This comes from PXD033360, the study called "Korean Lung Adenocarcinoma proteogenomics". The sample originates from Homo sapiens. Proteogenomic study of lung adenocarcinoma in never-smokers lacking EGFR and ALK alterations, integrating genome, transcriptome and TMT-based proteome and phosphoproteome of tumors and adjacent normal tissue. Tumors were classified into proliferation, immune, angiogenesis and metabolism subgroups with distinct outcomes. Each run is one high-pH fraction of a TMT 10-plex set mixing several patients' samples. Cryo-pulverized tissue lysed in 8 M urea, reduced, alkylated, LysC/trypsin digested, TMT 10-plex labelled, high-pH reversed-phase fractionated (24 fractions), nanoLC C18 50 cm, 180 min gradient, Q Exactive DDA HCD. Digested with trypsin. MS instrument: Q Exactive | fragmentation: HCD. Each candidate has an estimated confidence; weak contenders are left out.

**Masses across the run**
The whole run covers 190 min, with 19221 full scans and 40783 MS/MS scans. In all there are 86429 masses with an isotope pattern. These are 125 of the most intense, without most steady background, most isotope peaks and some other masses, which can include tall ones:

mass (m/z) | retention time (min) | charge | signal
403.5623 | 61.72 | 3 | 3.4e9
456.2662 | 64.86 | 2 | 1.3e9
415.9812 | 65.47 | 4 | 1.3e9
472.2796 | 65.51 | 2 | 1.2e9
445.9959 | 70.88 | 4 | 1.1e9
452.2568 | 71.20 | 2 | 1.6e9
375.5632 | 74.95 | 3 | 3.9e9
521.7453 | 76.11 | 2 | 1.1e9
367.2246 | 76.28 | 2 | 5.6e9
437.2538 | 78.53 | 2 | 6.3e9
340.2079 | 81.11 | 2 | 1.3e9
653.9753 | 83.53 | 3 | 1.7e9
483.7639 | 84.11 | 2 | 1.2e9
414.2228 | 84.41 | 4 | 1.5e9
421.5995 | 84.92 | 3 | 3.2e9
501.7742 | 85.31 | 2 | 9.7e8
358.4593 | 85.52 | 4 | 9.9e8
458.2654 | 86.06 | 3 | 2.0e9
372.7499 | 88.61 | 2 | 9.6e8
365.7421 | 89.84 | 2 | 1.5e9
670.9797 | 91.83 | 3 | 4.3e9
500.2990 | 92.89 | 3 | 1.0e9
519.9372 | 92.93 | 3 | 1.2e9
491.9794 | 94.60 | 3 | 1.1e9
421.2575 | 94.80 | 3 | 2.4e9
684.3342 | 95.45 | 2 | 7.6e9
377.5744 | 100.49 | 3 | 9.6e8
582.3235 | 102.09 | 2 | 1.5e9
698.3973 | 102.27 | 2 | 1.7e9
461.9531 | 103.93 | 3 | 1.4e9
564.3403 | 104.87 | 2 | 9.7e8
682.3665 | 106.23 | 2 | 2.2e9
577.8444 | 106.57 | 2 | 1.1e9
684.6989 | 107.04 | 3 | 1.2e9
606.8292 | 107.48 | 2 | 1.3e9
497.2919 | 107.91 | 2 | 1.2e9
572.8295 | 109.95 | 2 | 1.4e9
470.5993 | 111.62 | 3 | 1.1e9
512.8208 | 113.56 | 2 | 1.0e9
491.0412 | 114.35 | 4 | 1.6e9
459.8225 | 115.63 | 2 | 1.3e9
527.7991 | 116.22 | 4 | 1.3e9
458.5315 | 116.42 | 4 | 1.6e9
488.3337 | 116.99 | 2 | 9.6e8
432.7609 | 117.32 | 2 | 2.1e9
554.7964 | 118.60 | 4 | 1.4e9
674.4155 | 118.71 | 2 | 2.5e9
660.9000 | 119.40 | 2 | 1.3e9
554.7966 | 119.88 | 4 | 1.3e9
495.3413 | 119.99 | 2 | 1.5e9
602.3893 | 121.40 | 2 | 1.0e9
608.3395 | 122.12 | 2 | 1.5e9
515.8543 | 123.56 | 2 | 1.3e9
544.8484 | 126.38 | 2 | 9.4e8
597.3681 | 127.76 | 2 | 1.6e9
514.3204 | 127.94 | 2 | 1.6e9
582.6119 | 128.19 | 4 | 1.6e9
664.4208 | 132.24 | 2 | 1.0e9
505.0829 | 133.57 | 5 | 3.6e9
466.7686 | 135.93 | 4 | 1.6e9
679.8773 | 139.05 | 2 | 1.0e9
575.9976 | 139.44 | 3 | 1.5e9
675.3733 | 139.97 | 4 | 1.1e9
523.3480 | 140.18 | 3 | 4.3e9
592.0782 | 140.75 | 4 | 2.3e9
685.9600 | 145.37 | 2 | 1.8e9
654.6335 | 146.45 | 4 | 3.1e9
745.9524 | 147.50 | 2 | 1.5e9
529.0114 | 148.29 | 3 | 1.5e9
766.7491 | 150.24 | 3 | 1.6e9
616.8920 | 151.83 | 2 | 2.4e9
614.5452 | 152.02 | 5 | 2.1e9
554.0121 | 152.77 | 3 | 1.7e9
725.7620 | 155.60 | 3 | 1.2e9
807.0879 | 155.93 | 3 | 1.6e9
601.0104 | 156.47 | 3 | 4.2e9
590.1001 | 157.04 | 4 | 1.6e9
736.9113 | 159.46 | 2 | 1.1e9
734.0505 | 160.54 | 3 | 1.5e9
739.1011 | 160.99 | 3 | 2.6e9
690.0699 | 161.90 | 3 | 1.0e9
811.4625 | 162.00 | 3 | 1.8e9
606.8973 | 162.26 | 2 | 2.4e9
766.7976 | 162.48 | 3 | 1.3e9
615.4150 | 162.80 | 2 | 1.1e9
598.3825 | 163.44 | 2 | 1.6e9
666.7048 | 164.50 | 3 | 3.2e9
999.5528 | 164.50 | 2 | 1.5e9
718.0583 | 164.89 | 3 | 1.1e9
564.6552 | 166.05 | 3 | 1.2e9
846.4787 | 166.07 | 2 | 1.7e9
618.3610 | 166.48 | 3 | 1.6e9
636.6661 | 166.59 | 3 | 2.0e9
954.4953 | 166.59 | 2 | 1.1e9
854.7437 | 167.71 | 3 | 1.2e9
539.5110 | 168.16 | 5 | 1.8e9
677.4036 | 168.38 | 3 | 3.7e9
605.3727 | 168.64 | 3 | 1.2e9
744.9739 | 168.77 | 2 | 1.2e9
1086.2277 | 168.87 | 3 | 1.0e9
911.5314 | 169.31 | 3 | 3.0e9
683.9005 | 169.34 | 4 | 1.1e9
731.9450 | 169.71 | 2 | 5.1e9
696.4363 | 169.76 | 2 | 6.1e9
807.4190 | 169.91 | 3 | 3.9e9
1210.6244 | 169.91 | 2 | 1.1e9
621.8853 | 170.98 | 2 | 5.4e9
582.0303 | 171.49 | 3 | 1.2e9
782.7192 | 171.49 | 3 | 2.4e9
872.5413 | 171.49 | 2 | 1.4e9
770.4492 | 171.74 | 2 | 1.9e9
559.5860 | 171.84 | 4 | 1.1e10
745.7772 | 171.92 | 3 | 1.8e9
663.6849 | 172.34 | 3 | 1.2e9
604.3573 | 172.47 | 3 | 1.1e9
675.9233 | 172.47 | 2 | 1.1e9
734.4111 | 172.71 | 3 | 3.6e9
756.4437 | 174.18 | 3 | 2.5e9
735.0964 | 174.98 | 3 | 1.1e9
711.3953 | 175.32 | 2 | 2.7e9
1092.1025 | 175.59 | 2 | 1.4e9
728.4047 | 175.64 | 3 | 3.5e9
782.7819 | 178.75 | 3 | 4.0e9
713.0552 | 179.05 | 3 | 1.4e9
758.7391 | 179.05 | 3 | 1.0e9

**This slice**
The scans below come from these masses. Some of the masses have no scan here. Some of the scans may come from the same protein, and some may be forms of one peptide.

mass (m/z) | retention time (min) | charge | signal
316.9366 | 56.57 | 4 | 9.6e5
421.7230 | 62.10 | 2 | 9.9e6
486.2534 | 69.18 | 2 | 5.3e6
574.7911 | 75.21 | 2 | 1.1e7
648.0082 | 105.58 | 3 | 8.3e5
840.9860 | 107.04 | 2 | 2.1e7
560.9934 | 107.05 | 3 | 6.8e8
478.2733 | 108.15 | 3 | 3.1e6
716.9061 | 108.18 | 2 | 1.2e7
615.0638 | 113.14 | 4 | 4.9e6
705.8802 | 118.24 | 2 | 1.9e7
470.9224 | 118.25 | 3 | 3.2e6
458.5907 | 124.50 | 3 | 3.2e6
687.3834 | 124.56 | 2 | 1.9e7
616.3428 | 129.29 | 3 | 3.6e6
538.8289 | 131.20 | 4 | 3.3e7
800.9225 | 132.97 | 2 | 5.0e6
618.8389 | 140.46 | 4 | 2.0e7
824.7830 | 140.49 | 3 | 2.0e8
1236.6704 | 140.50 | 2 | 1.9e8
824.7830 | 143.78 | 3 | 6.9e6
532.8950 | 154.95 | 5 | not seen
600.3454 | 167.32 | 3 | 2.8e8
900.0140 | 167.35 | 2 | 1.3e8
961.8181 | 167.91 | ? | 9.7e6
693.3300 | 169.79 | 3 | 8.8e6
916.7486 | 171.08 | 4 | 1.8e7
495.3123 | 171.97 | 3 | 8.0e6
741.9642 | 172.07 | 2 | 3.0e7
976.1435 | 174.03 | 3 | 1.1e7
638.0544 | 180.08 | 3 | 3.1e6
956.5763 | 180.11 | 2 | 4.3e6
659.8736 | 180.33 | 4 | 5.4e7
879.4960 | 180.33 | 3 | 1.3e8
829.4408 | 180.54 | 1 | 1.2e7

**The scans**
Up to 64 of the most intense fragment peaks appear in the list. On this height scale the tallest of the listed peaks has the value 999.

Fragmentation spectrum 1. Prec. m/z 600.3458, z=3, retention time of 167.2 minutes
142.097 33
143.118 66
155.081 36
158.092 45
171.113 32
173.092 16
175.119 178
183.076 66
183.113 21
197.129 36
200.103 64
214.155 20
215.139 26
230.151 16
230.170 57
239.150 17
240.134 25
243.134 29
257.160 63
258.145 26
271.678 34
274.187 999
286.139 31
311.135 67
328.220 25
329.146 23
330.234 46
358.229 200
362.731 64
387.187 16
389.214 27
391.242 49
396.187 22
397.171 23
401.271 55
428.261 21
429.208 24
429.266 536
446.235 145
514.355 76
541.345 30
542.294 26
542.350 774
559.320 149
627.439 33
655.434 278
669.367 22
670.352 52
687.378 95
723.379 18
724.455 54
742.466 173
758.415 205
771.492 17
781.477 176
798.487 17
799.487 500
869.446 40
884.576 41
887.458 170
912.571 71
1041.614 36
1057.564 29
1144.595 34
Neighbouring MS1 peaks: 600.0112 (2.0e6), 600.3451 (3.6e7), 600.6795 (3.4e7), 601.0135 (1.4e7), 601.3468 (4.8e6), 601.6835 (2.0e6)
Peptide candidates:
* [TMT6plex]-QALISGIEAQLGDVR, probability 99%
From: Keratin, type I cytoskeletal 19 (KRT19, P08727) (or a close relative)
Matched peaks:
y2 274.187
b3 542.350
b2 429.266
b6 799.487
b4 655.434
y7 758.415
b1 358.229
y1 175.119
b6-H2O 781.477
b5 742.466
y8 887.458
y5 559.320
y4 446.235
y6 687.378
a3 514.355
b7 912.571
EAQ-H2O internal 311.135
GI-CO internal 143.118
AQ internal 200.103
y2-NH3 257.160
cleaved tag 230.170
a2 401.271
b5-H2O 724.455
y6-NH3 670.352
a1 330.234
y1-NH3 158.092
a7 884.576
y8-H2O 869.446
b8 1041.614
y11 1144.595
a4 627.439
GI internal 171.113
LGD internal 286.139
IE internal 243.134
y10 1057.564
y3 389.214
y5-NH3 542.294
IE-CO internal 215.139
ISG internal 258.145
ISG-H2O internal 240.134
y4-NH3 429.208
EAQ internal 329.146
y6-H2O 669.367
a6 771.492
SGIE internal 387.187

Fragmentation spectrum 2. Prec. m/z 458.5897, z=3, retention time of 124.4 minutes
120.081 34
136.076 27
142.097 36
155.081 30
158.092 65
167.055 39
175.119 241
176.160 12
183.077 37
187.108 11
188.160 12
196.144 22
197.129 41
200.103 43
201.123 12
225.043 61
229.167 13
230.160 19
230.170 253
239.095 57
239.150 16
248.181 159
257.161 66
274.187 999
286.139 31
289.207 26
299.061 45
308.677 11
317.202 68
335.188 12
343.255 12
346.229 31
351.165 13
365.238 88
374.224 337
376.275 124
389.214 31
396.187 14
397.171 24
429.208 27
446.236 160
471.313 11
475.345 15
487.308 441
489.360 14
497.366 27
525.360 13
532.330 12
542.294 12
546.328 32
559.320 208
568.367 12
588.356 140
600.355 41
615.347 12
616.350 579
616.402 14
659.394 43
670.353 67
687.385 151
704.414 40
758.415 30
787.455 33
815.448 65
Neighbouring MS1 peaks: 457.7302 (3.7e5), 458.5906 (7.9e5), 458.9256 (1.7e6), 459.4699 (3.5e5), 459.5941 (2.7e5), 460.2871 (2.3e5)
Against scan 1, the neutral mass is about 425.27 Da lighter. Recurring here: that scan's y1, y2, y3, y4, y5 and y7. Shifted by that mass: scan 1's b5 to 317.202 (b1 here), b6 to 374.224 (b2 here), b7 to 487.308 (b3 here), b8 to 616.350 (b4 here).
Peptide candidates:
* [TMT6plex]-SGIEAQLGDVR, probability 99%
From: Keratin, type I cytoskeletal 19 (KRT19, P08727) (or a close relative)
Matched peaks:
y2 274.187
b4 616.350
b3 487.308
b2 374.224
cleaved tag 230.170
y1 175.119
y5 559.320
y4 446.236
b5 687.385
a4 588.356
b1 317.202
y6-NH3 670.353
y2-NH3 257.161
y1-NH3 158.092
b6 815.448
AQ internal 200.103
a5 659.394
a6 787.455
y3 389.214
a2 346.229
LGD internal 286.139
y7 758.415
y4-NH3 429.208
a1 289.207
y5-NH3 542.294
y6-H2O 2+ 335.188

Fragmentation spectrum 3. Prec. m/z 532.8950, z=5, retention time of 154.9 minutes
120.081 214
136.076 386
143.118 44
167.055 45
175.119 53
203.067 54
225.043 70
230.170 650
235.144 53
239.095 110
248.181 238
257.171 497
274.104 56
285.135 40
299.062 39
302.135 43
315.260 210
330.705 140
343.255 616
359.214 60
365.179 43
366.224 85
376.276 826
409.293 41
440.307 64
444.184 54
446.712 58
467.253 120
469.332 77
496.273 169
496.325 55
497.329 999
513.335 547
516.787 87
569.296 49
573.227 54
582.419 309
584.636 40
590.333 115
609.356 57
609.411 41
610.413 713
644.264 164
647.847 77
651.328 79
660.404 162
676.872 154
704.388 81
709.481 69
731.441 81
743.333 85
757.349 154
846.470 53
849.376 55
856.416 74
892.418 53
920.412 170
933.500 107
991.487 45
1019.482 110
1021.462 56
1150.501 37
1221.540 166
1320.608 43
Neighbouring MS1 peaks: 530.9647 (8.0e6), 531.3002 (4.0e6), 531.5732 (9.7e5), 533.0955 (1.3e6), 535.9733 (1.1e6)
Peptide candidates:
* [TMT6plex]-LPGIVAEGRDDLYVSDAFHK[TMT6plex], probability 99%
From: Antithrombin-III (SERPINC1, P01008)
Matched peaks:
b3 497.329
y1 376.276
b4 610.413
cleaved tag 230.170
b1 343.255
y2 513.335
y2 2+ 257.171
immonium Y 136.076
a4 582.419
immonium F 120.081
a1 315.260
y3 660.404
b11 2+ 676.872
y3 2+ 330.705
y6 2+ 467.253
y6 933.500
y7 2+ 516.787
y4 2+ 366.224
y4 731.441
y15 3+ 651.328
a3 469.332
b5 709.481
b2 440.307
SDA internal 274.104
SD internal 203.067
GRDD internal 444.184
y5 846.470
VSD internal 302.135
FH internal 285.135
y13 3+ 584.636

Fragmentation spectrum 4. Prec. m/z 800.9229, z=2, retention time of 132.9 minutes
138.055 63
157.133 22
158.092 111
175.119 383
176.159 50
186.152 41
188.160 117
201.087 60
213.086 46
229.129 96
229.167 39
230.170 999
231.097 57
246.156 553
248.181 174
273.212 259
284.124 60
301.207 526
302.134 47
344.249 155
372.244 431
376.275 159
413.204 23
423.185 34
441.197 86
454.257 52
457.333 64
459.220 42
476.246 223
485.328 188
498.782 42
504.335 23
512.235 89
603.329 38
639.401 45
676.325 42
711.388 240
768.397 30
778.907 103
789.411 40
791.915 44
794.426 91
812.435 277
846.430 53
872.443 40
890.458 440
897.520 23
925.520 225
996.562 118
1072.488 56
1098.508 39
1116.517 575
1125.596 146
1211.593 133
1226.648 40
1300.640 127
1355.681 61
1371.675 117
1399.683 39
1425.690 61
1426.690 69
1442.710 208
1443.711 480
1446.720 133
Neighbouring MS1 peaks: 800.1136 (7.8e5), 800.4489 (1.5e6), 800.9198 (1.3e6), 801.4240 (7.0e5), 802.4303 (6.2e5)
Peptide candidates:
* [TMT6plex]-AALED[Dehydrated]TLAETEAR, probability 75%
* [TMT6plex]-AALE[Dehydrated]DTLAETEAR, probability 15%
From: Keratin, type I cytoskeletal 19 (KRT19, P08727) (or a close relative)
Matched peaks (first sequence):
cleaved tag 230.170
y10 1116.517
y2 246.156
b1 301.207
y8 890.458
b2 372.244
y1 175.119
b6 812.435
a1 273.212
b5 711.388
b7 925.520
y4 476.246
b3 485.328
a2 344.249
b9 1125.596
y11-H2O 1211.593
y12 1300.640
b8 996.562
y1-NH3 158.092
y2-NH3 229.129
b6-H2O 794.426
LED[Dehydrated]T internal 441.197
a3 457.333
b11 1355.681
AET-H2O internal 284.124
AE internal 201.087
ET internal 231.097
AET internal 302.134
ET-H2O internal 213.086
parent-H2O 2+ 791.915
y6 676.325
y4-NH3 459.220
y7 789.411
b10 1226.648
y8-H2O 872.443
y10-H2O 1098.508
a7 897.520

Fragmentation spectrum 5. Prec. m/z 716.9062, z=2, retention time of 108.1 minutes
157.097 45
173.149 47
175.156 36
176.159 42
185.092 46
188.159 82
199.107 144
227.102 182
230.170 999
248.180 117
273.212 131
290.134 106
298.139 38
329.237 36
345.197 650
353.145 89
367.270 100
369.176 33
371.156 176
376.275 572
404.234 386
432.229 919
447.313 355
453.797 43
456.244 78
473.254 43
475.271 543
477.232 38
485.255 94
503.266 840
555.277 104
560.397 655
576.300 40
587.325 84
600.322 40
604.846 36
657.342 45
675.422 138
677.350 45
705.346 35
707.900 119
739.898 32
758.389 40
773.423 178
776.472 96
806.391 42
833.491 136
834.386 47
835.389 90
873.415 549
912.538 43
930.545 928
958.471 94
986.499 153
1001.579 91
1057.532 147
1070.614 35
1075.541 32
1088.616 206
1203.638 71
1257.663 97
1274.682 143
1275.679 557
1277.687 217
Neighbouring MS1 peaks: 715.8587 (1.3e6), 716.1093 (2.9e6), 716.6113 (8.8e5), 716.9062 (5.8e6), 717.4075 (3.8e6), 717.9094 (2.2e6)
Peptide candidates:
* [TMT6plex]-DSAPGTDLAK[TMT6plex], probability 99%
From: Keratin, type I cytoskeletal 19 (KRT19, P08727) (or a close relative)
Matched peaks:
cleaved tag 230.170
y7 930.545
b2 432.229
b3 503.266
y3 560.397
b1 345.197
y1 376.275
b7 873.415
a3 475.271
a2 404.234
y2 447.313
y9 1088.616
PGTD internal 371.156
b8 986.499
b9 1057.532
y4 675.422
y6 833.491
parent-H2O 2+ 707.900
PGTDLA internal 555.277
y5 776.472
b3-H2O 485.255
y8 1001.579
b5 657.342
y7-H2O 912.538
b4 600.322
b6 758.389

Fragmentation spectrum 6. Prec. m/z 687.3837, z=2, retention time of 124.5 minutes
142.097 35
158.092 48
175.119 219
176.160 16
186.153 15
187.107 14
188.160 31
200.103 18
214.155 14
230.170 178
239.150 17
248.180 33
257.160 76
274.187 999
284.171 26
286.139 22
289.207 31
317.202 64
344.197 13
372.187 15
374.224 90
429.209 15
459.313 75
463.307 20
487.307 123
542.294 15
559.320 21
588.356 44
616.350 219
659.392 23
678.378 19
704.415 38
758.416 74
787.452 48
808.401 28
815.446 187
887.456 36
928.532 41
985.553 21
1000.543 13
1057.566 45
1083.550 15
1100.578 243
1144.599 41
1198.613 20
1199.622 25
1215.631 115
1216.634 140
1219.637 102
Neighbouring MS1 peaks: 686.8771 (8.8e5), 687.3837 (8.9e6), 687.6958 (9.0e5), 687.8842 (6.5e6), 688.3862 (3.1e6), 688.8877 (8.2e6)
The same neutral mass as scan 2, in a different charge state and at about the same time. Shared peaks include scan 2's b2, b3, b4, b6, y1, y2, y5 and y7.
Peptide candidates:
* [TMT6plex]-SGIEAQLGDVR, probability 99%
From: Keratin, type I cytoskeletal 19 (KRT19, P08727) (or a close relative)
Matched peaks:
y2 274.187
b9 1100.578
y1 175.119
b4 616.350
b6 815.446
cleaved tag 230.170
b3 487.307
b2 374.224
y2-NH3 257.160
a3 459.313
y7 758.416
b1 317.202
y1-NH3 158.092
a6 787.452
y10 1057.566
a4 588.356
b7 928.532
y8 887.456
a1 289.207
LGD internal 286.139
b8 985.553
y5 559.320
parent-H2O 2+ 678.378
AQ internal 200.103
y3-NH3 372.187
y4-NH3 429.209
b9-NH3 1083.550
y5-NH3 542.294
y9 1000.543
y6 2+ 344.197

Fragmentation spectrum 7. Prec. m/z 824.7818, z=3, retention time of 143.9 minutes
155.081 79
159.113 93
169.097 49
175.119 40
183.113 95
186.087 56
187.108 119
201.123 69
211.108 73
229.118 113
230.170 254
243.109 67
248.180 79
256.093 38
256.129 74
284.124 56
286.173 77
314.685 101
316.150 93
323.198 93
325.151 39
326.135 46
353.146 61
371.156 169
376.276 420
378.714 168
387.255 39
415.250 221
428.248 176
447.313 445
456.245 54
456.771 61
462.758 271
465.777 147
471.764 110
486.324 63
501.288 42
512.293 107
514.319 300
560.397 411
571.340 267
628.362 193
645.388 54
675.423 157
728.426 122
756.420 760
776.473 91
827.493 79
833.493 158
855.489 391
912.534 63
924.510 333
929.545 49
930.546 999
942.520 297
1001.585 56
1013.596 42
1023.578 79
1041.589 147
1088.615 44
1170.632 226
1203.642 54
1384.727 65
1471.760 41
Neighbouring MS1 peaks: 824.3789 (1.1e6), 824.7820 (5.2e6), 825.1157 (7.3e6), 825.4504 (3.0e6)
Compared with scan 5, the neutral mass is about 1039.53 Da heavier. Recurring here: that scan's y2, y3, y4, y5, y6, y7, y8 and y9. Moved by the same mass: that scan's b1 to 1384.727 (b12 here), b2 to 1471.760 (b13 here).
Peptide candidates:
* [TMT6plex]-GQVGGQVSVEVDSAPGTDLAK[TMT6plex], probability 99%
From: Keratin, type I cytoskeletal 19 (KRT19, P08727) (or a close relative)
Matched peaks:
y7 930.546
b6 756.420
y2 447.313
y1 376.276
y3 560.397
b7 855.489
b8-H2O 924.510
b3 514.319
b8 942.520
b4 571.340
cleaved tag 230.170
b10 1170.632
b2 415.250
b5 628.362
DSAP internal 371.156
y6 833.493
y4 675.423
b9 1041.589
y7 2+ 465.777
a6 728.426
VS internal 187.108
VE internal 229.118
SVE internal 316.150
VS-CO internal 159.113
y5 776.473
b9-H2O 1023.578
PG internal 155.081
a7 827.493
SAP internal 256.129
VE-H2O internal 211.108
VE-CO internal 201.123
GGQ internal 243.109
b12 1384.727
y7-H2O 912.534
a3 486.324
y7-H2O 2+ 456.771
y8 1001.585
GQ internal 186.087
y10 1203.642
AP internal 169.097
y9 1088.615
a9 1013.596
b13 1471.760
a2 387.255

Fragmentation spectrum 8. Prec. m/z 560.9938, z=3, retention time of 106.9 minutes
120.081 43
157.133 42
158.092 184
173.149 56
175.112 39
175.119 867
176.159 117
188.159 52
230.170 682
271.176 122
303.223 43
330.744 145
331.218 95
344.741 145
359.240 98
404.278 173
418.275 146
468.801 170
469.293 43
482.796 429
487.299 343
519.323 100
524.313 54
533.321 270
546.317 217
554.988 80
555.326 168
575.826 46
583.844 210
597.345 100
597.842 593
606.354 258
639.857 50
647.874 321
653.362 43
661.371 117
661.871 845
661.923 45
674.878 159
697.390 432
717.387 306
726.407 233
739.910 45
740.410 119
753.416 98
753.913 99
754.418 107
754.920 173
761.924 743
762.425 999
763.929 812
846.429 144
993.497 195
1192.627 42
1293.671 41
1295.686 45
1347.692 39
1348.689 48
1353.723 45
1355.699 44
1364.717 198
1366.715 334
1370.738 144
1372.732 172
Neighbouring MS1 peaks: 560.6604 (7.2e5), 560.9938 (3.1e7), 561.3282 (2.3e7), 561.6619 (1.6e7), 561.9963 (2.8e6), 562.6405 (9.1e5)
Peptide candidates:
* [TMT6plex]-TK[TMT6plex]FETEQALR, probability 99%
From: Keratin, type I cytoskeletal 19 (KRT19, P08727) (or a close relative)
Matched peaks:
y1 175.119
b7 2+ 661.871
cleaved tag 230.170
b6 2+ 597.842
b8 2+ 697.390
b4 2+ 482.796
y4 487.299
y6 717.387
b5 2+ 533.321
y8 993.497
y1-NH3 158.092
b3 2+ 418.275
b2 2+ 344.741
y7 846.429
y2-NH3 271.176
y3 359.240
b1 331.218
parent-H2O 3+ 554.988
b5-H2O 2+ 524.313
b7-NH3 2+ 653.362
immonium F 120.081
a1 303.223

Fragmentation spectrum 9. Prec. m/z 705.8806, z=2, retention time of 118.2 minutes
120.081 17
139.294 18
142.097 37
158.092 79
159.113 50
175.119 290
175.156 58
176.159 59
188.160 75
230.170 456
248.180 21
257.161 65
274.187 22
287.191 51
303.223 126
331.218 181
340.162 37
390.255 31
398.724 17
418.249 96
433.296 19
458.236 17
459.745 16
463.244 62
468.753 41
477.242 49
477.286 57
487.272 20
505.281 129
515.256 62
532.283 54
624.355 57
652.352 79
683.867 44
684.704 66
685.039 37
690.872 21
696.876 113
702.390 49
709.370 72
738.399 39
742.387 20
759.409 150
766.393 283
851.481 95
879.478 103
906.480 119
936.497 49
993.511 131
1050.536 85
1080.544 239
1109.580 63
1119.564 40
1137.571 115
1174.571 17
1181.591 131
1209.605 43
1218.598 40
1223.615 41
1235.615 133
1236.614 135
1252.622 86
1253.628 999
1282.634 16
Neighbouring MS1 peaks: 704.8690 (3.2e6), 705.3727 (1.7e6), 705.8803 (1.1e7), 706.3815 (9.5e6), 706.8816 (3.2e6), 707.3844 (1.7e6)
Peptide candidates:
* [TMT6plex]-TSSFGGLGGGSVR, probability 99%
From: Keratin, type I cytoskeletal 19 (KRT19, P08727) (or a close relative)
Matched peaks:
cleaved tag 230.170
y1 175.119
b6 766.393
y12 1080.544
b1 331.218
y9 759.409
b9 993.511
b3 505.281
a1 303.223
y10 906.480
b11 1137.571
parent-H2O 2+ 696.876
b7 879.478
b2 418.249
a7 851.481
b10 1050.536
b4 652.352
y1-NH3 158.092
b5 709.370
y2-NH3 257.161
a11 1109.580
y6-NH3 515.256
a4 624.355
a3 477.286
y6 532.283
y8 702.390
b8 936.497
b11-H2O 1119.564
a6 738.399
a2 390.255
y2 274.187
b3-H2O 487.272
y9-NH3 742.387
y5-NH3 458.236
immonium F 120.081

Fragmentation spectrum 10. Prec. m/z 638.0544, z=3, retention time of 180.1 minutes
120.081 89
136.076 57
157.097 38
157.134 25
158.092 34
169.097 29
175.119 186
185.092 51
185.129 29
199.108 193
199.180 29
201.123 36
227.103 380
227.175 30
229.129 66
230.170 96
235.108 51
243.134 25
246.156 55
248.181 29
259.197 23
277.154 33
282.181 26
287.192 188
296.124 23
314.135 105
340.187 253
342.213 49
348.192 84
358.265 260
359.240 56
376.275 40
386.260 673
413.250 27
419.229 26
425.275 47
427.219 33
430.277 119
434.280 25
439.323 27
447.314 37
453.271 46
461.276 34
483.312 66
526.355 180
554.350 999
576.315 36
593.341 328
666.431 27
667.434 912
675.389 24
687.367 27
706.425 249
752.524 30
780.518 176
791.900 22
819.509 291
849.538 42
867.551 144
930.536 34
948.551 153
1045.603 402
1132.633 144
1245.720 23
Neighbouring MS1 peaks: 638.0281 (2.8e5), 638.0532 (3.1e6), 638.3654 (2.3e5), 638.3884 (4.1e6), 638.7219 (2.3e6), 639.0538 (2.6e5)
Peptide candidates:
* [TMT6plex]-GVPALLSPELLYALAR, probability 99%
From: Fucose mutarotase (FUOM, A2VDF0)
Matched peaks:
b4 554.350
b5 667.434
b2 386.260
y9 1045.603
PE internal 227.103
y5 593.341
y7 819.509
a2 358.265
PEL internal 340.187
y6 706.425
PE-CO internal 199.108
b1 287.192
y1 175.119
a4 526.355
b6 780.518
y8 948.551
b7 867.551
y10 1132.633
y4 430.277
SPE internal 314.135
cleaved tag 230.170
LYA internal 348.192
y2-NH3 229.129
b3 483.312
immonium Y 136.076
y3 359.240
y2 246.156
SP internal 185.092
YA internal 235.108
y3-NH3 342.213
PELL internal 453.271
b7-H2O 849.538
SP-CO internal 157.097
LS internal 201.123
y5-NH3 576.315
LLYA internal 461.276
y1-NH3 158.092
y8-H2O 930.536
LY internal 277.154
LSPE internal 427.219
LL internal 227.175
a6 752.524
LL-CO internal 199.180
AL internal 185.129
PA internal 169.097
PELLYA internal 687.367
y4-NH3 413.250
PAL internal 282.181
YALA internal 419.229
EL internal 243.134
AL-CO internal 157.134
a1 259.197
y11 1245.720
SPE-H2O internal 296.124

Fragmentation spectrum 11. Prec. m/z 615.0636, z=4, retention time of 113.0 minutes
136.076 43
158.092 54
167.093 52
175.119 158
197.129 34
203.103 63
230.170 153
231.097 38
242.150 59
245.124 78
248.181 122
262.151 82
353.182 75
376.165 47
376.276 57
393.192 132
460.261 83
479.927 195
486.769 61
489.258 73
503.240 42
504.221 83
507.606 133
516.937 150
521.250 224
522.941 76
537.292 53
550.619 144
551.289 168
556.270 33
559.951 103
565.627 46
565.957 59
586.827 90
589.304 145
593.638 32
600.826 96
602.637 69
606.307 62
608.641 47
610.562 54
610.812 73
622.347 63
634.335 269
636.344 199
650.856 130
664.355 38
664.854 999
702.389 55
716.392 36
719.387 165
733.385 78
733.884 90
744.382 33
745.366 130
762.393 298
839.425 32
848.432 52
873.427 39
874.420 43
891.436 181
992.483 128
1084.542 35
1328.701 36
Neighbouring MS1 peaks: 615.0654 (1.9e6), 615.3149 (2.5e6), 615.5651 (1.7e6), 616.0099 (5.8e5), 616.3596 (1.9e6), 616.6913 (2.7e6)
Peptide candidates:
* [TMT6plex]-TEELNREVAGHTEQLQMSR, probability 99%
From: Keratin, type I cytoskeletal 19 (KRT19, P08727) (or a close relative)
Matched peaks:
b10 2+ 664.854
y6 762.393
y5 634.335
y4 521.250
b9 2+ 636.344
y7 891.436
b7 2+ 551.289
y1 175.119
cleaved tag 230.170
b3 589.304
y3 393.192
y6-NH3 745.366
y8 992.483
b8 2+ 600.826
b11 2+ 13C 733.884
b2 460.261
y4-NH3 504.221
y2 262.151
y2-NH3 245.124
b11 2+ 733.385
b12 3+ 522.941
b11 3+ 489.258
parent-NH3 4+ 610.812
TE-CO internal 203.103
b6 2+ 486.769
QL internal 242.150
b13 3+ 565.957
b4 702.389
parent-H2O 4+ 610.562
y1-NH3 158.092
b13 2+ 848.432
b14 3+ 608.641
y3-NH3 376.165
y4-H2O 503.240
y7-H2O 873.427
TE internal 231.097
b10 1328.701
b7-NH3 1084.542
y6-H2O 744.382
y9-H2O 2+ 556.270
b13-H2O 2+ 839.425

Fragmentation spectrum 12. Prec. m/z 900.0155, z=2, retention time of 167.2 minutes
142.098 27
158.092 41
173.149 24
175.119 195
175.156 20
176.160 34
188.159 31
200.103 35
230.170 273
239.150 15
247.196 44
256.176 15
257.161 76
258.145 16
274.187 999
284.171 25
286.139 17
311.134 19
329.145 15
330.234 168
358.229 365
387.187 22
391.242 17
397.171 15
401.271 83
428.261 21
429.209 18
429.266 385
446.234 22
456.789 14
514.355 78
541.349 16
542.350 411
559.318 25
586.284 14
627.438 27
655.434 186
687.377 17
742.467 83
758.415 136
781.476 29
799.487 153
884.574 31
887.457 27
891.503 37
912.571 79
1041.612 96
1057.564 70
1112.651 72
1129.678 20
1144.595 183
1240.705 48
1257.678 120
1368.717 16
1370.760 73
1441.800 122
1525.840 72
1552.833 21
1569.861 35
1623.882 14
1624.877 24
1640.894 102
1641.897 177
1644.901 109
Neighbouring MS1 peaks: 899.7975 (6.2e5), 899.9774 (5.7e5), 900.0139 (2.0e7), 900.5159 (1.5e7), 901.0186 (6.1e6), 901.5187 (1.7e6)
Same neutral mass as scan 1, in a different charge state and at about the same time. Shared peaks include that scan's y2, y4, y5, y6, y7, y8, y10 and y11.
Peptide candidates:
* [TMT6plex]-QALISGIEAQLGDVR, probability 99%
From: Keratin, type I cytoskeletal 19 (KRT19, P08727) (or a close relative)
Matched peaks:
y2 274.187
b3 542.350
b2 429.266
b1 358.229
cleaved tag 230.170
y1 175.119
b4 655.434
y11 1144.595
a1 330.234
b6 799.487
y7 758.415
y14 1441.800
y12 1257.678
b8 1041.612
b5 742.467
a2 401.271
b7 912.571
a3 514.355
y2-NH3 257.161
y13 1370.760
b9 1112.651
b13 1525.840
y10 1057.564
b10 1240.705
y1-NH3 158.092
parent-NH3 2+ 891.503
AQ internal 200.103
a7 884.574
b6-H2O 781.476
a4 627.438
y8 887.457
y5 559.318
SGIE internal 387.187
y4 446.234
EAQ-H2O internal 311.134
y4-NH3 429.209
LGD internal 286.139
y6 687.377
ISG internal 258.145
y2-H2O 256.176
EAQ internal 329.145

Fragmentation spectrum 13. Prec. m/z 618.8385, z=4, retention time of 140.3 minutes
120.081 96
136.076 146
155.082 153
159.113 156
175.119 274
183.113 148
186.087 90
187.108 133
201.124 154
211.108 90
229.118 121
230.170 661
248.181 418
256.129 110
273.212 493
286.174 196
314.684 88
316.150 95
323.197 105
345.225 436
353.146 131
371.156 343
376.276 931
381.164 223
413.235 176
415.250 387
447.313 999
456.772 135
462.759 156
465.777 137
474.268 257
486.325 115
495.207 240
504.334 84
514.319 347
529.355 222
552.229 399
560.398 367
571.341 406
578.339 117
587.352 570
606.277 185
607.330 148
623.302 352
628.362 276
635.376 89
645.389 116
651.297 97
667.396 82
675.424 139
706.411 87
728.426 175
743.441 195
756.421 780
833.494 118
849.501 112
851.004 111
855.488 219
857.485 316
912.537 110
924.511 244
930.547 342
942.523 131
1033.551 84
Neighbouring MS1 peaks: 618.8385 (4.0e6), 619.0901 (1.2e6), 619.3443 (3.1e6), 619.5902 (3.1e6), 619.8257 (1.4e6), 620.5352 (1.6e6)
The same neutral mass as scan 7, at another charge, but 4 min earlier. Shared peaks include that scan's b8, y1, y2, y3, y4, y6, y7 and y7 2+.
Peptide candidates:
* [TMT6plex]-GQVGGQVSVEVDSAPGTDLAK[TMT6plex], probability 99%
From: Keratin, type I cytoskeletal 19 (KRT19, P08727) (or a close relative)
Matched peaks:
y2 447.313
y1 376.276
b6 756.421
cleaved tag 230.170
b4 571.341
b2 415.250
y3 560.398
b3 514.319
DSAP internal 371.156
y7 930.547
b5 628.362
b8-H2O 924.511
b7 855.488
VSV internal 286.174
a6 728.426
VS-CO internal 159.113
VE-CO internal 201.124
PG internal 155.082
y4 675.424
y7 2+ 465.777
y7-H2O 2+ 456.772
VS internal 187.108
b8 942.523
VE internal 229.118
y6 833.494
a3 486.325
SAP internal 256.129
y7-H2O 912.537
SVE internal 316.150
GQ internal 186.087
VE-H2O internal 211.108

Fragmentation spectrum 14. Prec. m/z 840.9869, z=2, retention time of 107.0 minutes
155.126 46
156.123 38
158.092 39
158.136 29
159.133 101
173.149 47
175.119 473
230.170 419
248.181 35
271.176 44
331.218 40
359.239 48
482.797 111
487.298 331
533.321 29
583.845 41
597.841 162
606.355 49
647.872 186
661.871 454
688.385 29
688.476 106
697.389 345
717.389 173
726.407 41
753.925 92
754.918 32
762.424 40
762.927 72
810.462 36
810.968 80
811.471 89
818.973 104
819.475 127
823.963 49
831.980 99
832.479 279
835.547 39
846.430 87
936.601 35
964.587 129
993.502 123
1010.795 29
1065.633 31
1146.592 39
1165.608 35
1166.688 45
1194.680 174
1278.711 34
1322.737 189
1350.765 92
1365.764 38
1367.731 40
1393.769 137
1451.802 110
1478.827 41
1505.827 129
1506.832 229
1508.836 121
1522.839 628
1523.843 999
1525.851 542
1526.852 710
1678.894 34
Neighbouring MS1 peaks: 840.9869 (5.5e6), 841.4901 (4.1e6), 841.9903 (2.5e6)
Same neutral mass as scan 8, at another charge and at about the same time. Recurring here: that scan's b7 2+, b8 2+, y1, y3, y4, y6, y7 and y8.
Peptide candidates:
* [TMT6plex]-TK[TMT6plex]FETEQALR, probability 99%
From: Keratin, type I cytoskeletal 19 (KRT19, P08727) (or a close relative)
Matched peaks:
y1 175.119
b7 2+ 661.871
cleaved tag 230.170
b8 2+ 697.389
y4 487.298
parent-NH3 2+ 832.479
b7 1322.737
b6 1194.680
y6 717.389
b6 2+ 597.841
b8 1393.769
b4 964.587
y8 993.502
b2 688.476
parent-H2O 2+ 831.980
b9 2+ 753.925
y9 1350.765
y7 846.430
y3 359.239
a6 1166.688
y2-NH3 271.176
b1 331.218
y1-NH3 158.092
b3 835.547
b5 1065.633
b5 2+ 533.321
b8-H2O 2+ 688.385

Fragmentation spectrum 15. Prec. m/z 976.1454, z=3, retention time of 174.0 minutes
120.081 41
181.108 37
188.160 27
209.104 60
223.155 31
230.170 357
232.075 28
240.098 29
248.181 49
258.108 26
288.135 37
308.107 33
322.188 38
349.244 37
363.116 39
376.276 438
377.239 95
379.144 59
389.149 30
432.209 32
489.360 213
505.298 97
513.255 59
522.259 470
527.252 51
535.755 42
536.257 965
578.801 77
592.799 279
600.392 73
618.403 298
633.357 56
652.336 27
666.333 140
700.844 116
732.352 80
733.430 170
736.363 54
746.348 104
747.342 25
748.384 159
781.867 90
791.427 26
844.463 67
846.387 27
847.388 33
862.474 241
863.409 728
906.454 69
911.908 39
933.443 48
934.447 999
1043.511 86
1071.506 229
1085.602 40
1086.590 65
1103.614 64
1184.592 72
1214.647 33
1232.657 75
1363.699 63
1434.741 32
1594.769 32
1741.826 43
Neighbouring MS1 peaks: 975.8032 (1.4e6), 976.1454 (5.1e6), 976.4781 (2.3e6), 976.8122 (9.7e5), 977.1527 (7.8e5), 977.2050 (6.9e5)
Peptide candidates: none found

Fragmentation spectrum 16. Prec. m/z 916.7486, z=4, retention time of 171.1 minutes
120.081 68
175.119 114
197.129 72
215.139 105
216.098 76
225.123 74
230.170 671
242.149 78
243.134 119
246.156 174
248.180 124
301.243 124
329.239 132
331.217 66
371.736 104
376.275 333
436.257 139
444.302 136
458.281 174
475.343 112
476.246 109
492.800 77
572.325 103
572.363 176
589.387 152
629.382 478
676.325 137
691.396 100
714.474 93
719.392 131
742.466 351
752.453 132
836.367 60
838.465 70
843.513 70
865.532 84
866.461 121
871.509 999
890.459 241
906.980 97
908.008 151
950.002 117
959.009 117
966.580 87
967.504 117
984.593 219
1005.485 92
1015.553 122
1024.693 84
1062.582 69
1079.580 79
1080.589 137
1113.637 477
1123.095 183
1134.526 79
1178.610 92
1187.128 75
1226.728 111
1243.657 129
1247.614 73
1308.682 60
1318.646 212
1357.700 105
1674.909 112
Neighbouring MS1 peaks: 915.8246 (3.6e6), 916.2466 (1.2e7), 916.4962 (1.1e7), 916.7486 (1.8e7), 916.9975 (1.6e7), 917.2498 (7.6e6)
Peptide candidates:
* [TMT6plex]-TLQGLEIELQSQLSM[Oxidation]K[TMT6plex]AALEDTLAETEAR as its M+1 isotope, probability 98%
From: Keratin, type I cytoskeletal 19 (KRT19, P08727) (or a close relative)
Matched peaks:
b6 871.509
cleaved tag 230.170
b4 629.382
b8 1113.637
b5 742.466
y8 890.459
b7 984.593
y12 1318.646
b3 572.363
y2 246.156
y6 676.325
b2 444.302
LE internal 243.134
y1 175.119
b9 1226.728
y4 476.246
TL internal 215.139
a5 714.474
y9 1005.485
b7-H2O 966.580
y10 1134.526
LQ internal 242.149
QS internal 216.098
LE-H2O internal 225.123
y11 1247.614
TL-H2O internal 197.129
a6 843.513
b1 331.217

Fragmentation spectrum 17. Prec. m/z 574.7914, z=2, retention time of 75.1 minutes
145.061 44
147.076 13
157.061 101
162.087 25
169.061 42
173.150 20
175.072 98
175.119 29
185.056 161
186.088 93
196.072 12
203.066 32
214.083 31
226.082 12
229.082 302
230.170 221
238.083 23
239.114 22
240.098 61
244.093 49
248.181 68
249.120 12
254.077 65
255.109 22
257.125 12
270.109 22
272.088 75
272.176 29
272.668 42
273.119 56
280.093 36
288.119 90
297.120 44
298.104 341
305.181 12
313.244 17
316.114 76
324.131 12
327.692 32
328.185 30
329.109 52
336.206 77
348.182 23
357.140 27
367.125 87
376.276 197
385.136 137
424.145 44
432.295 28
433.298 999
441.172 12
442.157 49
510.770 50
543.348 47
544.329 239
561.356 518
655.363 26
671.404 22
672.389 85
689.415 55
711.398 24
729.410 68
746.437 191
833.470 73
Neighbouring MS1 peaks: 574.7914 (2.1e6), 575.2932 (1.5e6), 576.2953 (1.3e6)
Peptide candidates:
* [Acetyl]-ADSSGQQGK[TMT6plex], probability 99%
From: Cysteine--tRNA ligase, cytoplasmic (CARS1, P49589)
Matched peaks:
y2 433.298
y3 561.356
b3-H2O 298.104
b2 229.082
y3-NH3 544.329
cleaved tag 230.170
y1 376.276
y5 746.437
DS-H2O internal 185.056
b4-H2O 385.136
SS-H2O internal 157.061
SS internal 175.072
GQ internal 186.088
a3 288.119
y4-NH3 672.389
b3 316.114
y6 833.470
y5-NH3 729.410
SGQ internal 273.119
y4 689.415
b5-H2O 442.157
y3-H2O 543.348
SG internal 145.061
DS internal 203.066
y4-H2O 671.404
SGQ-H2O internal 255.109
SS-CO internal 147.076
QQ internal 257.125

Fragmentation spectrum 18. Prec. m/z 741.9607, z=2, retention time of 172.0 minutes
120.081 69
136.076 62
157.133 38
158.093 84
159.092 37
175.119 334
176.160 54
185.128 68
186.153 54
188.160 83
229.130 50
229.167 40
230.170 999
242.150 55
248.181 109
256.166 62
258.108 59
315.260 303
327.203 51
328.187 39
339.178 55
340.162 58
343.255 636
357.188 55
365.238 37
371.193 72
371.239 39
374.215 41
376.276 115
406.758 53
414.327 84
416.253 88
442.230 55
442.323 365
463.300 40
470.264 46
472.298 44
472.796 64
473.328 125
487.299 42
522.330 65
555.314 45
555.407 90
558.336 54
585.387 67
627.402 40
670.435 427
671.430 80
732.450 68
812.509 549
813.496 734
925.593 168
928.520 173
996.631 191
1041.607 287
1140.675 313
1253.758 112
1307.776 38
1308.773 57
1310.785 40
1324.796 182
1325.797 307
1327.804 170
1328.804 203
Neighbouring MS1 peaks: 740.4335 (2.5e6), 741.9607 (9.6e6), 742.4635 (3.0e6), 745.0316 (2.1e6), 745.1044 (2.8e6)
Peptide candidates:
* [TMT6plex]-LVLDAALALQAR, probability 99%
From: Alpha-1,3/1,6-mannosyltransferase ALG2 (ALG2, Q9H553)
Matched peaks:
cleaved tag 230.170
y8 813.496
b1 343.255
b6 812.509
b4 670.435
b2 442.323
y1 175.119
y11 1140.675
a1 315.260
y10 1041.607
b8 996.631
y9 928.520
b7 925.593
b3 555.407
y1-NH3 158.093
a2 414.327
LDAA internal 371.193
AL internal 185.128
AAL internal 256.166
DAA internal 258.108
LQ internal 242.150
y3-NH3 357.188
y5 558.336
AALA internal 327.203
y2-NH3 229.130
y4 487.299
y3 374.215
VLD internal 328.187
AL-CO internal 157.133

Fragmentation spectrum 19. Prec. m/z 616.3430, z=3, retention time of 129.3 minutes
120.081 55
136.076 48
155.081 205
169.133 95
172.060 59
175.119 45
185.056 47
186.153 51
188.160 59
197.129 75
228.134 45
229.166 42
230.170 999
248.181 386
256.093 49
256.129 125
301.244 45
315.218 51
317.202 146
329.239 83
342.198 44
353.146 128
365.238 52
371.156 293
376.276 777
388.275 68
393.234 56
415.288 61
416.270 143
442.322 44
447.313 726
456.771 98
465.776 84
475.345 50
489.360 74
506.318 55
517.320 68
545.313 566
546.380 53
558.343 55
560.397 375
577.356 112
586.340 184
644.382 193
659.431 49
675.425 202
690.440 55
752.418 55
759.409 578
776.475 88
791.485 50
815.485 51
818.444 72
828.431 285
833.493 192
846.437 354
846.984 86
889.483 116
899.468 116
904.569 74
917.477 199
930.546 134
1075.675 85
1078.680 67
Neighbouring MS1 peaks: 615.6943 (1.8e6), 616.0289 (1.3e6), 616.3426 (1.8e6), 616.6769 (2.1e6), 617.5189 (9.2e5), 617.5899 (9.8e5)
Relative to scan 5, this peptide measures about 414.21 Da heavier. The peaks in common include that scan's y1, y2, y3, y4, y5, y6 and y7. Shifted by that mass: scan 5's b1 to 759.409 (b5 here), b2 to 846.437 (b6 here), b3 to 917.477 (b7 here).
Peptide candidates:
* [TMT6plex]-SVEVDSAPGTDLAK[TMT6plex], probability 99%
From: Keratin, type I cytoskeletal 19 (KRT19, P08727) (or a close relative)
Matched peaks:
cleaved tag 230.170
y1 376.276
y2 447.313
b5 759.409
b3 545.313
y3 560.397
b6 846.437
DSAP internal 371.156
b6-H2O 828.431
PG internal 155.081
y4 675.425
b7 917.477
b4 644.382
y6 833.493
b1 317.202
b2 416.270
y7 930.546
SAP internal 256.129
a7 889.483
b7-H2O 899.468
y7-H2O 2+ 456.771
y5 776.475
y7 2+ 465.776
a6 818.444
a2 388.275
a3 517.320
y6-H2O 815.485

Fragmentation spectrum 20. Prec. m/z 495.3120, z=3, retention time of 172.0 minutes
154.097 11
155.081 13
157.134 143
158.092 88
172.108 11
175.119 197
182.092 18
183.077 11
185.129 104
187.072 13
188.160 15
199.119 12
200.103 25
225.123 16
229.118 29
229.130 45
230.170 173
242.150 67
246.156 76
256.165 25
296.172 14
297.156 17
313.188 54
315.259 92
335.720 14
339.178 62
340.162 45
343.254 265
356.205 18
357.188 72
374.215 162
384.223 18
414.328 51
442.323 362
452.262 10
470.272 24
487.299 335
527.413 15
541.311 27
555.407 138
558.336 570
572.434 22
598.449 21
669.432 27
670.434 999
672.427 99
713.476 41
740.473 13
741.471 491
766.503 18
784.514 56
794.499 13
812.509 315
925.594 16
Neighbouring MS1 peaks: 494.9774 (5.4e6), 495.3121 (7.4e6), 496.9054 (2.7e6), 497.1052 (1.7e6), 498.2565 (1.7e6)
Peptide candidates:
* [TMT6plex]-LVLDAALALQAR as its M+1 isotope, probability 99%
From: Alpha-1,3/1,6-mannosyltransferase ALG2 (ALG2, Q9H553)
Matched peaks:
b4 670.434
y5 558.336
b5 741.471
b2 442.323
y4 487.299
b6 812.509
b1 343.254
y1 175.119
cleaved tag 230.170
y3 374.215
AL-CO internal 157.134
b3 555.407
AL internal 185.129
a1 315.259
y1-NH3 158.092
y2 246.156
y3-NH3 357.188
LQ internal 242.150
a6 784.514
ALQ internal 313.188
a2 414.328
y2-NH3 229.130
a5 713.476
LD internal 229.118
y5-NH3 541.311
QA internal 200.103
AAL internal 256.165
y4-NH3 470.272
y3-H2O 356.205
ALQA internal 384.223
b7 925.594
a3 527.413
b6-H2O 794.499
DA internal 187.072
QA-CO internal 172.108

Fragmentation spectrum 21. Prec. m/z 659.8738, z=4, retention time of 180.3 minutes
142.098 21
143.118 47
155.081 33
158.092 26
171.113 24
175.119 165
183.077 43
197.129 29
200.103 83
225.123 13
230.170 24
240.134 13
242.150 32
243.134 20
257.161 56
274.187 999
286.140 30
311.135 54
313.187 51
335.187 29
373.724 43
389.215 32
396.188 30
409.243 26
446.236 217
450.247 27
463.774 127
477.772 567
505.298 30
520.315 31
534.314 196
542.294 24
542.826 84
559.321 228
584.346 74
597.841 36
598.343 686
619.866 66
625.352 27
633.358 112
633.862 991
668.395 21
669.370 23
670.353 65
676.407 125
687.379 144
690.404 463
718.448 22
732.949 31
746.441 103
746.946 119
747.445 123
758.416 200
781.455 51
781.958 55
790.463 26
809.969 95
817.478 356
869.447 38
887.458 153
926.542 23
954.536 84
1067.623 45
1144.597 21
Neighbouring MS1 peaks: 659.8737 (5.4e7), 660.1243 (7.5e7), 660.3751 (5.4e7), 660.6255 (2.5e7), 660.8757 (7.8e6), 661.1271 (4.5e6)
Compared with scan 12, this peptide measures about 837.45 Da heavier. Recurring here: scan 12's y1, y2, y4, y5, y6, y7, y8 and y11.
Peptide candidates:
* [TMT6plex]-FGAQLAHIQALISGIEAQLGDVR, probability 99%
From: Keratin, type I cytoskeletal 19 (KRT19, P08727) (or a close relative)
Matched peaks:
y2 274.187
b10 2+ 633.862
b9 2+ 598.343
b7 2+ 477.772
b11 2+ 690.404
b6 817.478
y5 559.321
y4 446.236
y7 758.416
b8 2+ 534.314
y1 175.119
y8 887.458
y6 687.379
b12 2+ 13C 747.445
b12 2+ 746.946
b4 633.358
b5 746.441
b14-H2O 2+ 809.969
b7 954.536
AQ internal 200.103
y6-NH3 670.353
y2-NH3 257.161
b13-H2O 2+ 13C 781.958
AQL internal 313.187
b13-H2O 2+ 781.455
GI-CO internal 143.118
b8 1067.623
y8-H2O 869.447
y3 389.215
QL internal 242.150
b3 505.298
LGD internal 286.140
y6-H2O 2+ 335.187
QLAH internal 450.247
b10-NH3 2+ 625.352
y1-NH3 158.092
b13 2+ 790.463
cleaved tag 230.170
GI internal 171.113
y5-NH3 542.294
a7 926.542
y6-H2O 669.370
a5 718.448
y11 1144.597
IE internal 243.134
IE-H2O internal 225.123

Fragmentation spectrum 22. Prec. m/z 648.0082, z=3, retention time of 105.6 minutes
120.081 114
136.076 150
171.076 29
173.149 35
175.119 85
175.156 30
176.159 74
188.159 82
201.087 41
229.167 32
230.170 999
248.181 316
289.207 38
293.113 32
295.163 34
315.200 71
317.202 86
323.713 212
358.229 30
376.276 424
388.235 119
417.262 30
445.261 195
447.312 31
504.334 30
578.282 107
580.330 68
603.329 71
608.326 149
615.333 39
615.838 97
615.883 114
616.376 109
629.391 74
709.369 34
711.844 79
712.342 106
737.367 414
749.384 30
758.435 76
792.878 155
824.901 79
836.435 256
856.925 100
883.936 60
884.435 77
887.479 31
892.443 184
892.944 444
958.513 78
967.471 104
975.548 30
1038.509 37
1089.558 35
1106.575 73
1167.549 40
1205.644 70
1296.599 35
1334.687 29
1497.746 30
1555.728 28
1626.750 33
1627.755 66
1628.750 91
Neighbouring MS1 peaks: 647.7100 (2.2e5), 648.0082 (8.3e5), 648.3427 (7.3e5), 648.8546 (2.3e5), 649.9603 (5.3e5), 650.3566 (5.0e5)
Peptide candidates:
* [TMT6plex]-SQYEVMAEQ[Deamidated]NRK[TMT6plex], probability 98%
From: Keratin, type I cytoskeletal 19 (KRT19, P08727) (or a close relative)
Matched peaks:
cleaved tag 230.170
y1 376.276
b4 737.367
b5 836.435
y3 2+ 323.713
b2 445.261
immonium Y 136.076
b3 608.326
y4 2+ 388.235
b6 967.471
b1 317.202
y6-NH3 958.513
y4-NH3 758.435
y3-NH3 629.391
y7 1106.575
y8 2+ 603.329
y3-NH3 2+ 315.200
y8 1205.644
a3 580.330
AE internal 201.087
b8 1167.549
a1 289.207
b7 1038.509
b9 1296.599
y7-NH3 1089.558
a4 709.369
YE internal 293.113
y5-NH3 887.479
y6 975.548
a2 417.262
y10 2+ 749.384
y10 1497.746
y9 1334.687

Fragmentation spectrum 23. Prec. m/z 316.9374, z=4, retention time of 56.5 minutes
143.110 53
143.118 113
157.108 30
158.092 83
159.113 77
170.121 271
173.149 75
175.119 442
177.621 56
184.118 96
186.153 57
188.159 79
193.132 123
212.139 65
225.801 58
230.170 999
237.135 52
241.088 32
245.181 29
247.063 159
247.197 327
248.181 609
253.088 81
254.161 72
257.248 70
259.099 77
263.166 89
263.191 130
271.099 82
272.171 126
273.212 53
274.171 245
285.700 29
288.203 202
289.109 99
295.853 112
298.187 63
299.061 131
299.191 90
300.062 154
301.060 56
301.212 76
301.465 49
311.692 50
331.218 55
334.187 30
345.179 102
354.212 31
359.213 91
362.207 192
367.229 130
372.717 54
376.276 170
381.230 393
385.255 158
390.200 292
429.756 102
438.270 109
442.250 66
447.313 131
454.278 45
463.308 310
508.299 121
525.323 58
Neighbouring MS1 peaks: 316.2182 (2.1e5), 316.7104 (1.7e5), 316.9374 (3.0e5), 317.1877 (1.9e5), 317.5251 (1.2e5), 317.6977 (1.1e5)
Peptide candidates:
* [TMT6plex]-C[Carbamidomethyl]PPRPRPR, probability 55%
* anything else, probability 45%
From: Cadherin EGF LAG seven-pass G-type receptor 1 (CELSR1, Q9NYQ6), if the peptide is right
Matched peaks:
cleaved tag 230.170
y1 175.119
y6-NH3 2+ 381.230
b1 390.200
a1 362.207
y2 272.171
y4-NH3 508.299
y7 2+ 438.270
y7-NH3 2+ 429.756
y4 2+ 263.166
y1-NH3 158.092
y2-H2O 254.161
y4 525.323
y1-H2O 157.108

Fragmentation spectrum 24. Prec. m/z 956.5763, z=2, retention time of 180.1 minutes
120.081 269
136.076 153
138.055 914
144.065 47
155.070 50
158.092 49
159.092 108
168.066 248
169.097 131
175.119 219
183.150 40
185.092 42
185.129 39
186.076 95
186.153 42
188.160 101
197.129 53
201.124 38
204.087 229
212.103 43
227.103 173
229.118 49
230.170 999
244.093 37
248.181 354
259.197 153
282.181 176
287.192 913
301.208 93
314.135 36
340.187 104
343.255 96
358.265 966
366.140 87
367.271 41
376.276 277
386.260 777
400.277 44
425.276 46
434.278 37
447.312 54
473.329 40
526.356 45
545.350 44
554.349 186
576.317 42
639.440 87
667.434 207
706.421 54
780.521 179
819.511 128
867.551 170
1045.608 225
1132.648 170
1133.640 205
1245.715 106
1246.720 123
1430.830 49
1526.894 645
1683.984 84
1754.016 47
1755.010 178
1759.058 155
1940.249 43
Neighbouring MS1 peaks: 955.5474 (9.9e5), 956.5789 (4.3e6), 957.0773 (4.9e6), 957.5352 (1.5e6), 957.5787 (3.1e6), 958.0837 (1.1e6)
Same neutral mass as scan 10, in a different charge state and at about the same time. The peaks in common include scan 10's b5, b6, b7, y1, y6, y7, y9 and y11.
Peptide candidates:
* [TMT6plex]-GVPALLSPELLYALAR, probability 99%
From: Fucose mutarotase (FUOM, A2VDF0)
Matched peaks:
cleaved tag 230.170
a2 358.265
b1 287.192
b2 386.260
y14 1526.894
y9 1045.608
y1 175.119
b5 667.434
b4 554.349
b6 780.521
PAL internal 282.181
PE internal 227.103
b7 867.551
a1 259.197
immonium Y 136.076
PA internal 169.097
y7 819.511
y11 13C 1246.720
y11 1245.715
PEL internal 340.187
a5 639.440
y6 706.421
VP internal 197.129
y1-NH3 158.092
a4 526.356
SP internal 185.092
y5-NH3 576.317
AL internal 185.129
LS internal 201.124
SPE internal 314.135

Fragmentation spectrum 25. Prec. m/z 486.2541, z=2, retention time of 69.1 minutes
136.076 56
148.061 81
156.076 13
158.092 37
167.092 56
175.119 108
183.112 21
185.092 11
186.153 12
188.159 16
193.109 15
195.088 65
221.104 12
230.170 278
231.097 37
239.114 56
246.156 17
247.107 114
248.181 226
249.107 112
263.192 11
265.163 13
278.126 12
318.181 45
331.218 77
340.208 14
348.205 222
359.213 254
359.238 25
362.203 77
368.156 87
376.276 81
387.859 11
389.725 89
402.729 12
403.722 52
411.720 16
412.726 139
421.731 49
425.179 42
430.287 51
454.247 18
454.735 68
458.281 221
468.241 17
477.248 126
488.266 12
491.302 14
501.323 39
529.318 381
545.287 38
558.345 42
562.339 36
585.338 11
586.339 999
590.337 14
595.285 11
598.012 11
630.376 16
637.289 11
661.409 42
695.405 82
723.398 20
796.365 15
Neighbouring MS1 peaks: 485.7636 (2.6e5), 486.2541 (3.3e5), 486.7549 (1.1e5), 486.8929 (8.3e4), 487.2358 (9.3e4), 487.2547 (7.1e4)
Peptide candidates:
* [TMT6plex]-EVAGHTE, probability 98%
From: Keratin, type I cytoskeletal 19 (KRT19, P08727) (or a close relative)
Matched peaks:
b4 586.339
b3 529.318
cleaved tag 230.170
b1 359.213
b2 458.281
b6 2+ 412.726
parent-H2O 2+ 477.248
y2 249.107
y3-H2O 368.156
a5 695.405
y1 148.061
a1 331.218
b5 2+ 362.203
GH internal 195.088
GH-CO internal 167.092
HT internal 239.114
b6-H2O 2+ 403.722
a2 430.287
a4 558.345
y4-H2O 425.179
a3 501.323
y2-H2O 231.097
b5 723.398
HT-H2O internal 221.104
y6-H2O 595.285

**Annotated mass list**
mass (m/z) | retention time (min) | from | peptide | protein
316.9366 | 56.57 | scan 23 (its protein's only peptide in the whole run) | [TMT6plex]-C[Carbamidomethyl]PPRPRPR (uncertain) | CELSR1, if the peptide is right (rests on one peptide)
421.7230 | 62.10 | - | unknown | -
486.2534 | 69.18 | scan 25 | [TMT6plex]-EVAGHTE | KRT19 (or a close relative)
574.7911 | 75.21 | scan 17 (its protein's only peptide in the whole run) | [Acetyl]-ADSSGQQGK[TMT6plex] | CARS1 (rests on one peptide)
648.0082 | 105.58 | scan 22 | [TMT6plex]-SQYEVMAEQ[Deamidated]NRK[TMT6plex] | KRT19 (or a close relative)
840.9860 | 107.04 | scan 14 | [TMT6plex]-TK[TMT6plex]FETEQALR | KRT19 (or a close relative)
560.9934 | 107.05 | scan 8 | [TMT6plex]-TK[TMT6plex]FETEQALR | KRT19 (or a close relative)
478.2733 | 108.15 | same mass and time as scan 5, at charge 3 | [TMT6plex]-DSAPGTDLAK[TMT6plex] | KRT19 (or a close relative)
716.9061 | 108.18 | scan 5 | [TMT6plex]-DSAPGTDLAK[TMT6plex] | KRT19 (or a close relative)
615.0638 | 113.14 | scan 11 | [TMT6plex]-TEELNREVAGHTEQLQMSR | KRT19 (or a close relative)
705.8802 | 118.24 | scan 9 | [TMT6plex]-TSSFGGLGGGSVR | KRT19 (or a close relative)
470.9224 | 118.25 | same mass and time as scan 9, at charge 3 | [TMT6plex]-TSSFGGLGGGSVR | KRT19 (or a close relative)
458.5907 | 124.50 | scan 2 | [TMT6plex]-SGIEAQLGDVR | KRT19 (or a close relative)
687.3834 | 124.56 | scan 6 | [TMT6plex]-SGIEAQLGDVR | KRT19 (or a close relative)
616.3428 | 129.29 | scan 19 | [TMT6plex]-SVEVDSAPGTDLAK[TMT6plex] | KRT19 (or a close relative)
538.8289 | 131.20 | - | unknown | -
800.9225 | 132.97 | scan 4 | [TMT6plex]-AALED[Dehydrated]TLAETEAR (site uncertain) | KRT19 (or a close relative)
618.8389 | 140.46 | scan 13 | [TMT6plex]-GQVGGQVSVEVDSAPGTDLAK[TMT6plex] | KRT19 (or a close relative)
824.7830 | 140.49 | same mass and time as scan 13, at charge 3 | [TMT6plex]-GQVGGQVSVEVDSAPGTDLAK[TMT6plex] | KRT19 (or a close relative)
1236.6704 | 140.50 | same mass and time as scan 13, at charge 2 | [TMT6plex]-GQVGGQVSVEVDSAPGTDLAK[TMT6plex] | KRT19 (or a close relative)
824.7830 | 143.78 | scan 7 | [TMT6plex]-GQVGGQVSVEVDSAPGTDLAK[TMT6plex] | KRT19 (or a close relative)
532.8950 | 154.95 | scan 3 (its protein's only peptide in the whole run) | [TMT6plex]-LPGIVAEGRDDLYVSDAFHK[TMT6plex] | SERPINC1 (rests on one peptide)
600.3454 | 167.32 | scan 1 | [TMT6plex]-QALISGIEAQLGDVR | KRT19 (or a close relative)
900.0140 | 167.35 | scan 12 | [TMT6plex]-QALISGIEAQLGDVR | KRT19 (or a close relative)
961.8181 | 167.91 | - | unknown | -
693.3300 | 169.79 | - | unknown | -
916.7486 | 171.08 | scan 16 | [TMT6plex]-TLQGLEIELQSQLSM[Oxidation]K[TMT6plex]AALEDTLAETEAR as its M+1 isotope | KRT19 (or a close relative)
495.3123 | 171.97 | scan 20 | [TMT6plex]-LVLDAALALQAR as its M+1 isotope | ALG2
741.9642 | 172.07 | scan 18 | [TMT6plex]-LVLDAALALQAR | ALG2
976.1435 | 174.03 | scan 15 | unknown | -
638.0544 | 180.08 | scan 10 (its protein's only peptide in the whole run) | [TMT6plex]-GVPALLSPELLYALAR | FUOM (rests on one peptide)
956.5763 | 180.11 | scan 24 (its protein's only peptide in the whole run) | [TMT6plex]-GVPALLSPELLYALAR | FUOM (rests on one peptide)
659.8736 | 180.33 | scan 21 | [TMT6plex]-FGAQLAHIQALISGIEAQLGDVR | KRT19 (or a close relative)
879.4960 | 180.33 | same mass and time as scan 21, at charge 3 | [TMT6plex]-FGAQLAHIQALISGIEAQLGDVR | KRT19 (or a close relative)
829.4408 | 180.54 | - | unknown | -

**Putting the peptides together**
- Scans 1, 2, 4, 5, 6, 7, 8, 9, 11, 12, 13, 14, 16, 19, 21, 22 and 25: 13 peptides of Keratin, type I cytoskeletal 19 (KRT19, P08727). These scans cover residues 12-24, 167-176, 227-247, 254-265, 275-293 and 302-353 of its 400 residues. 1 of the peptides could also come from a close relative.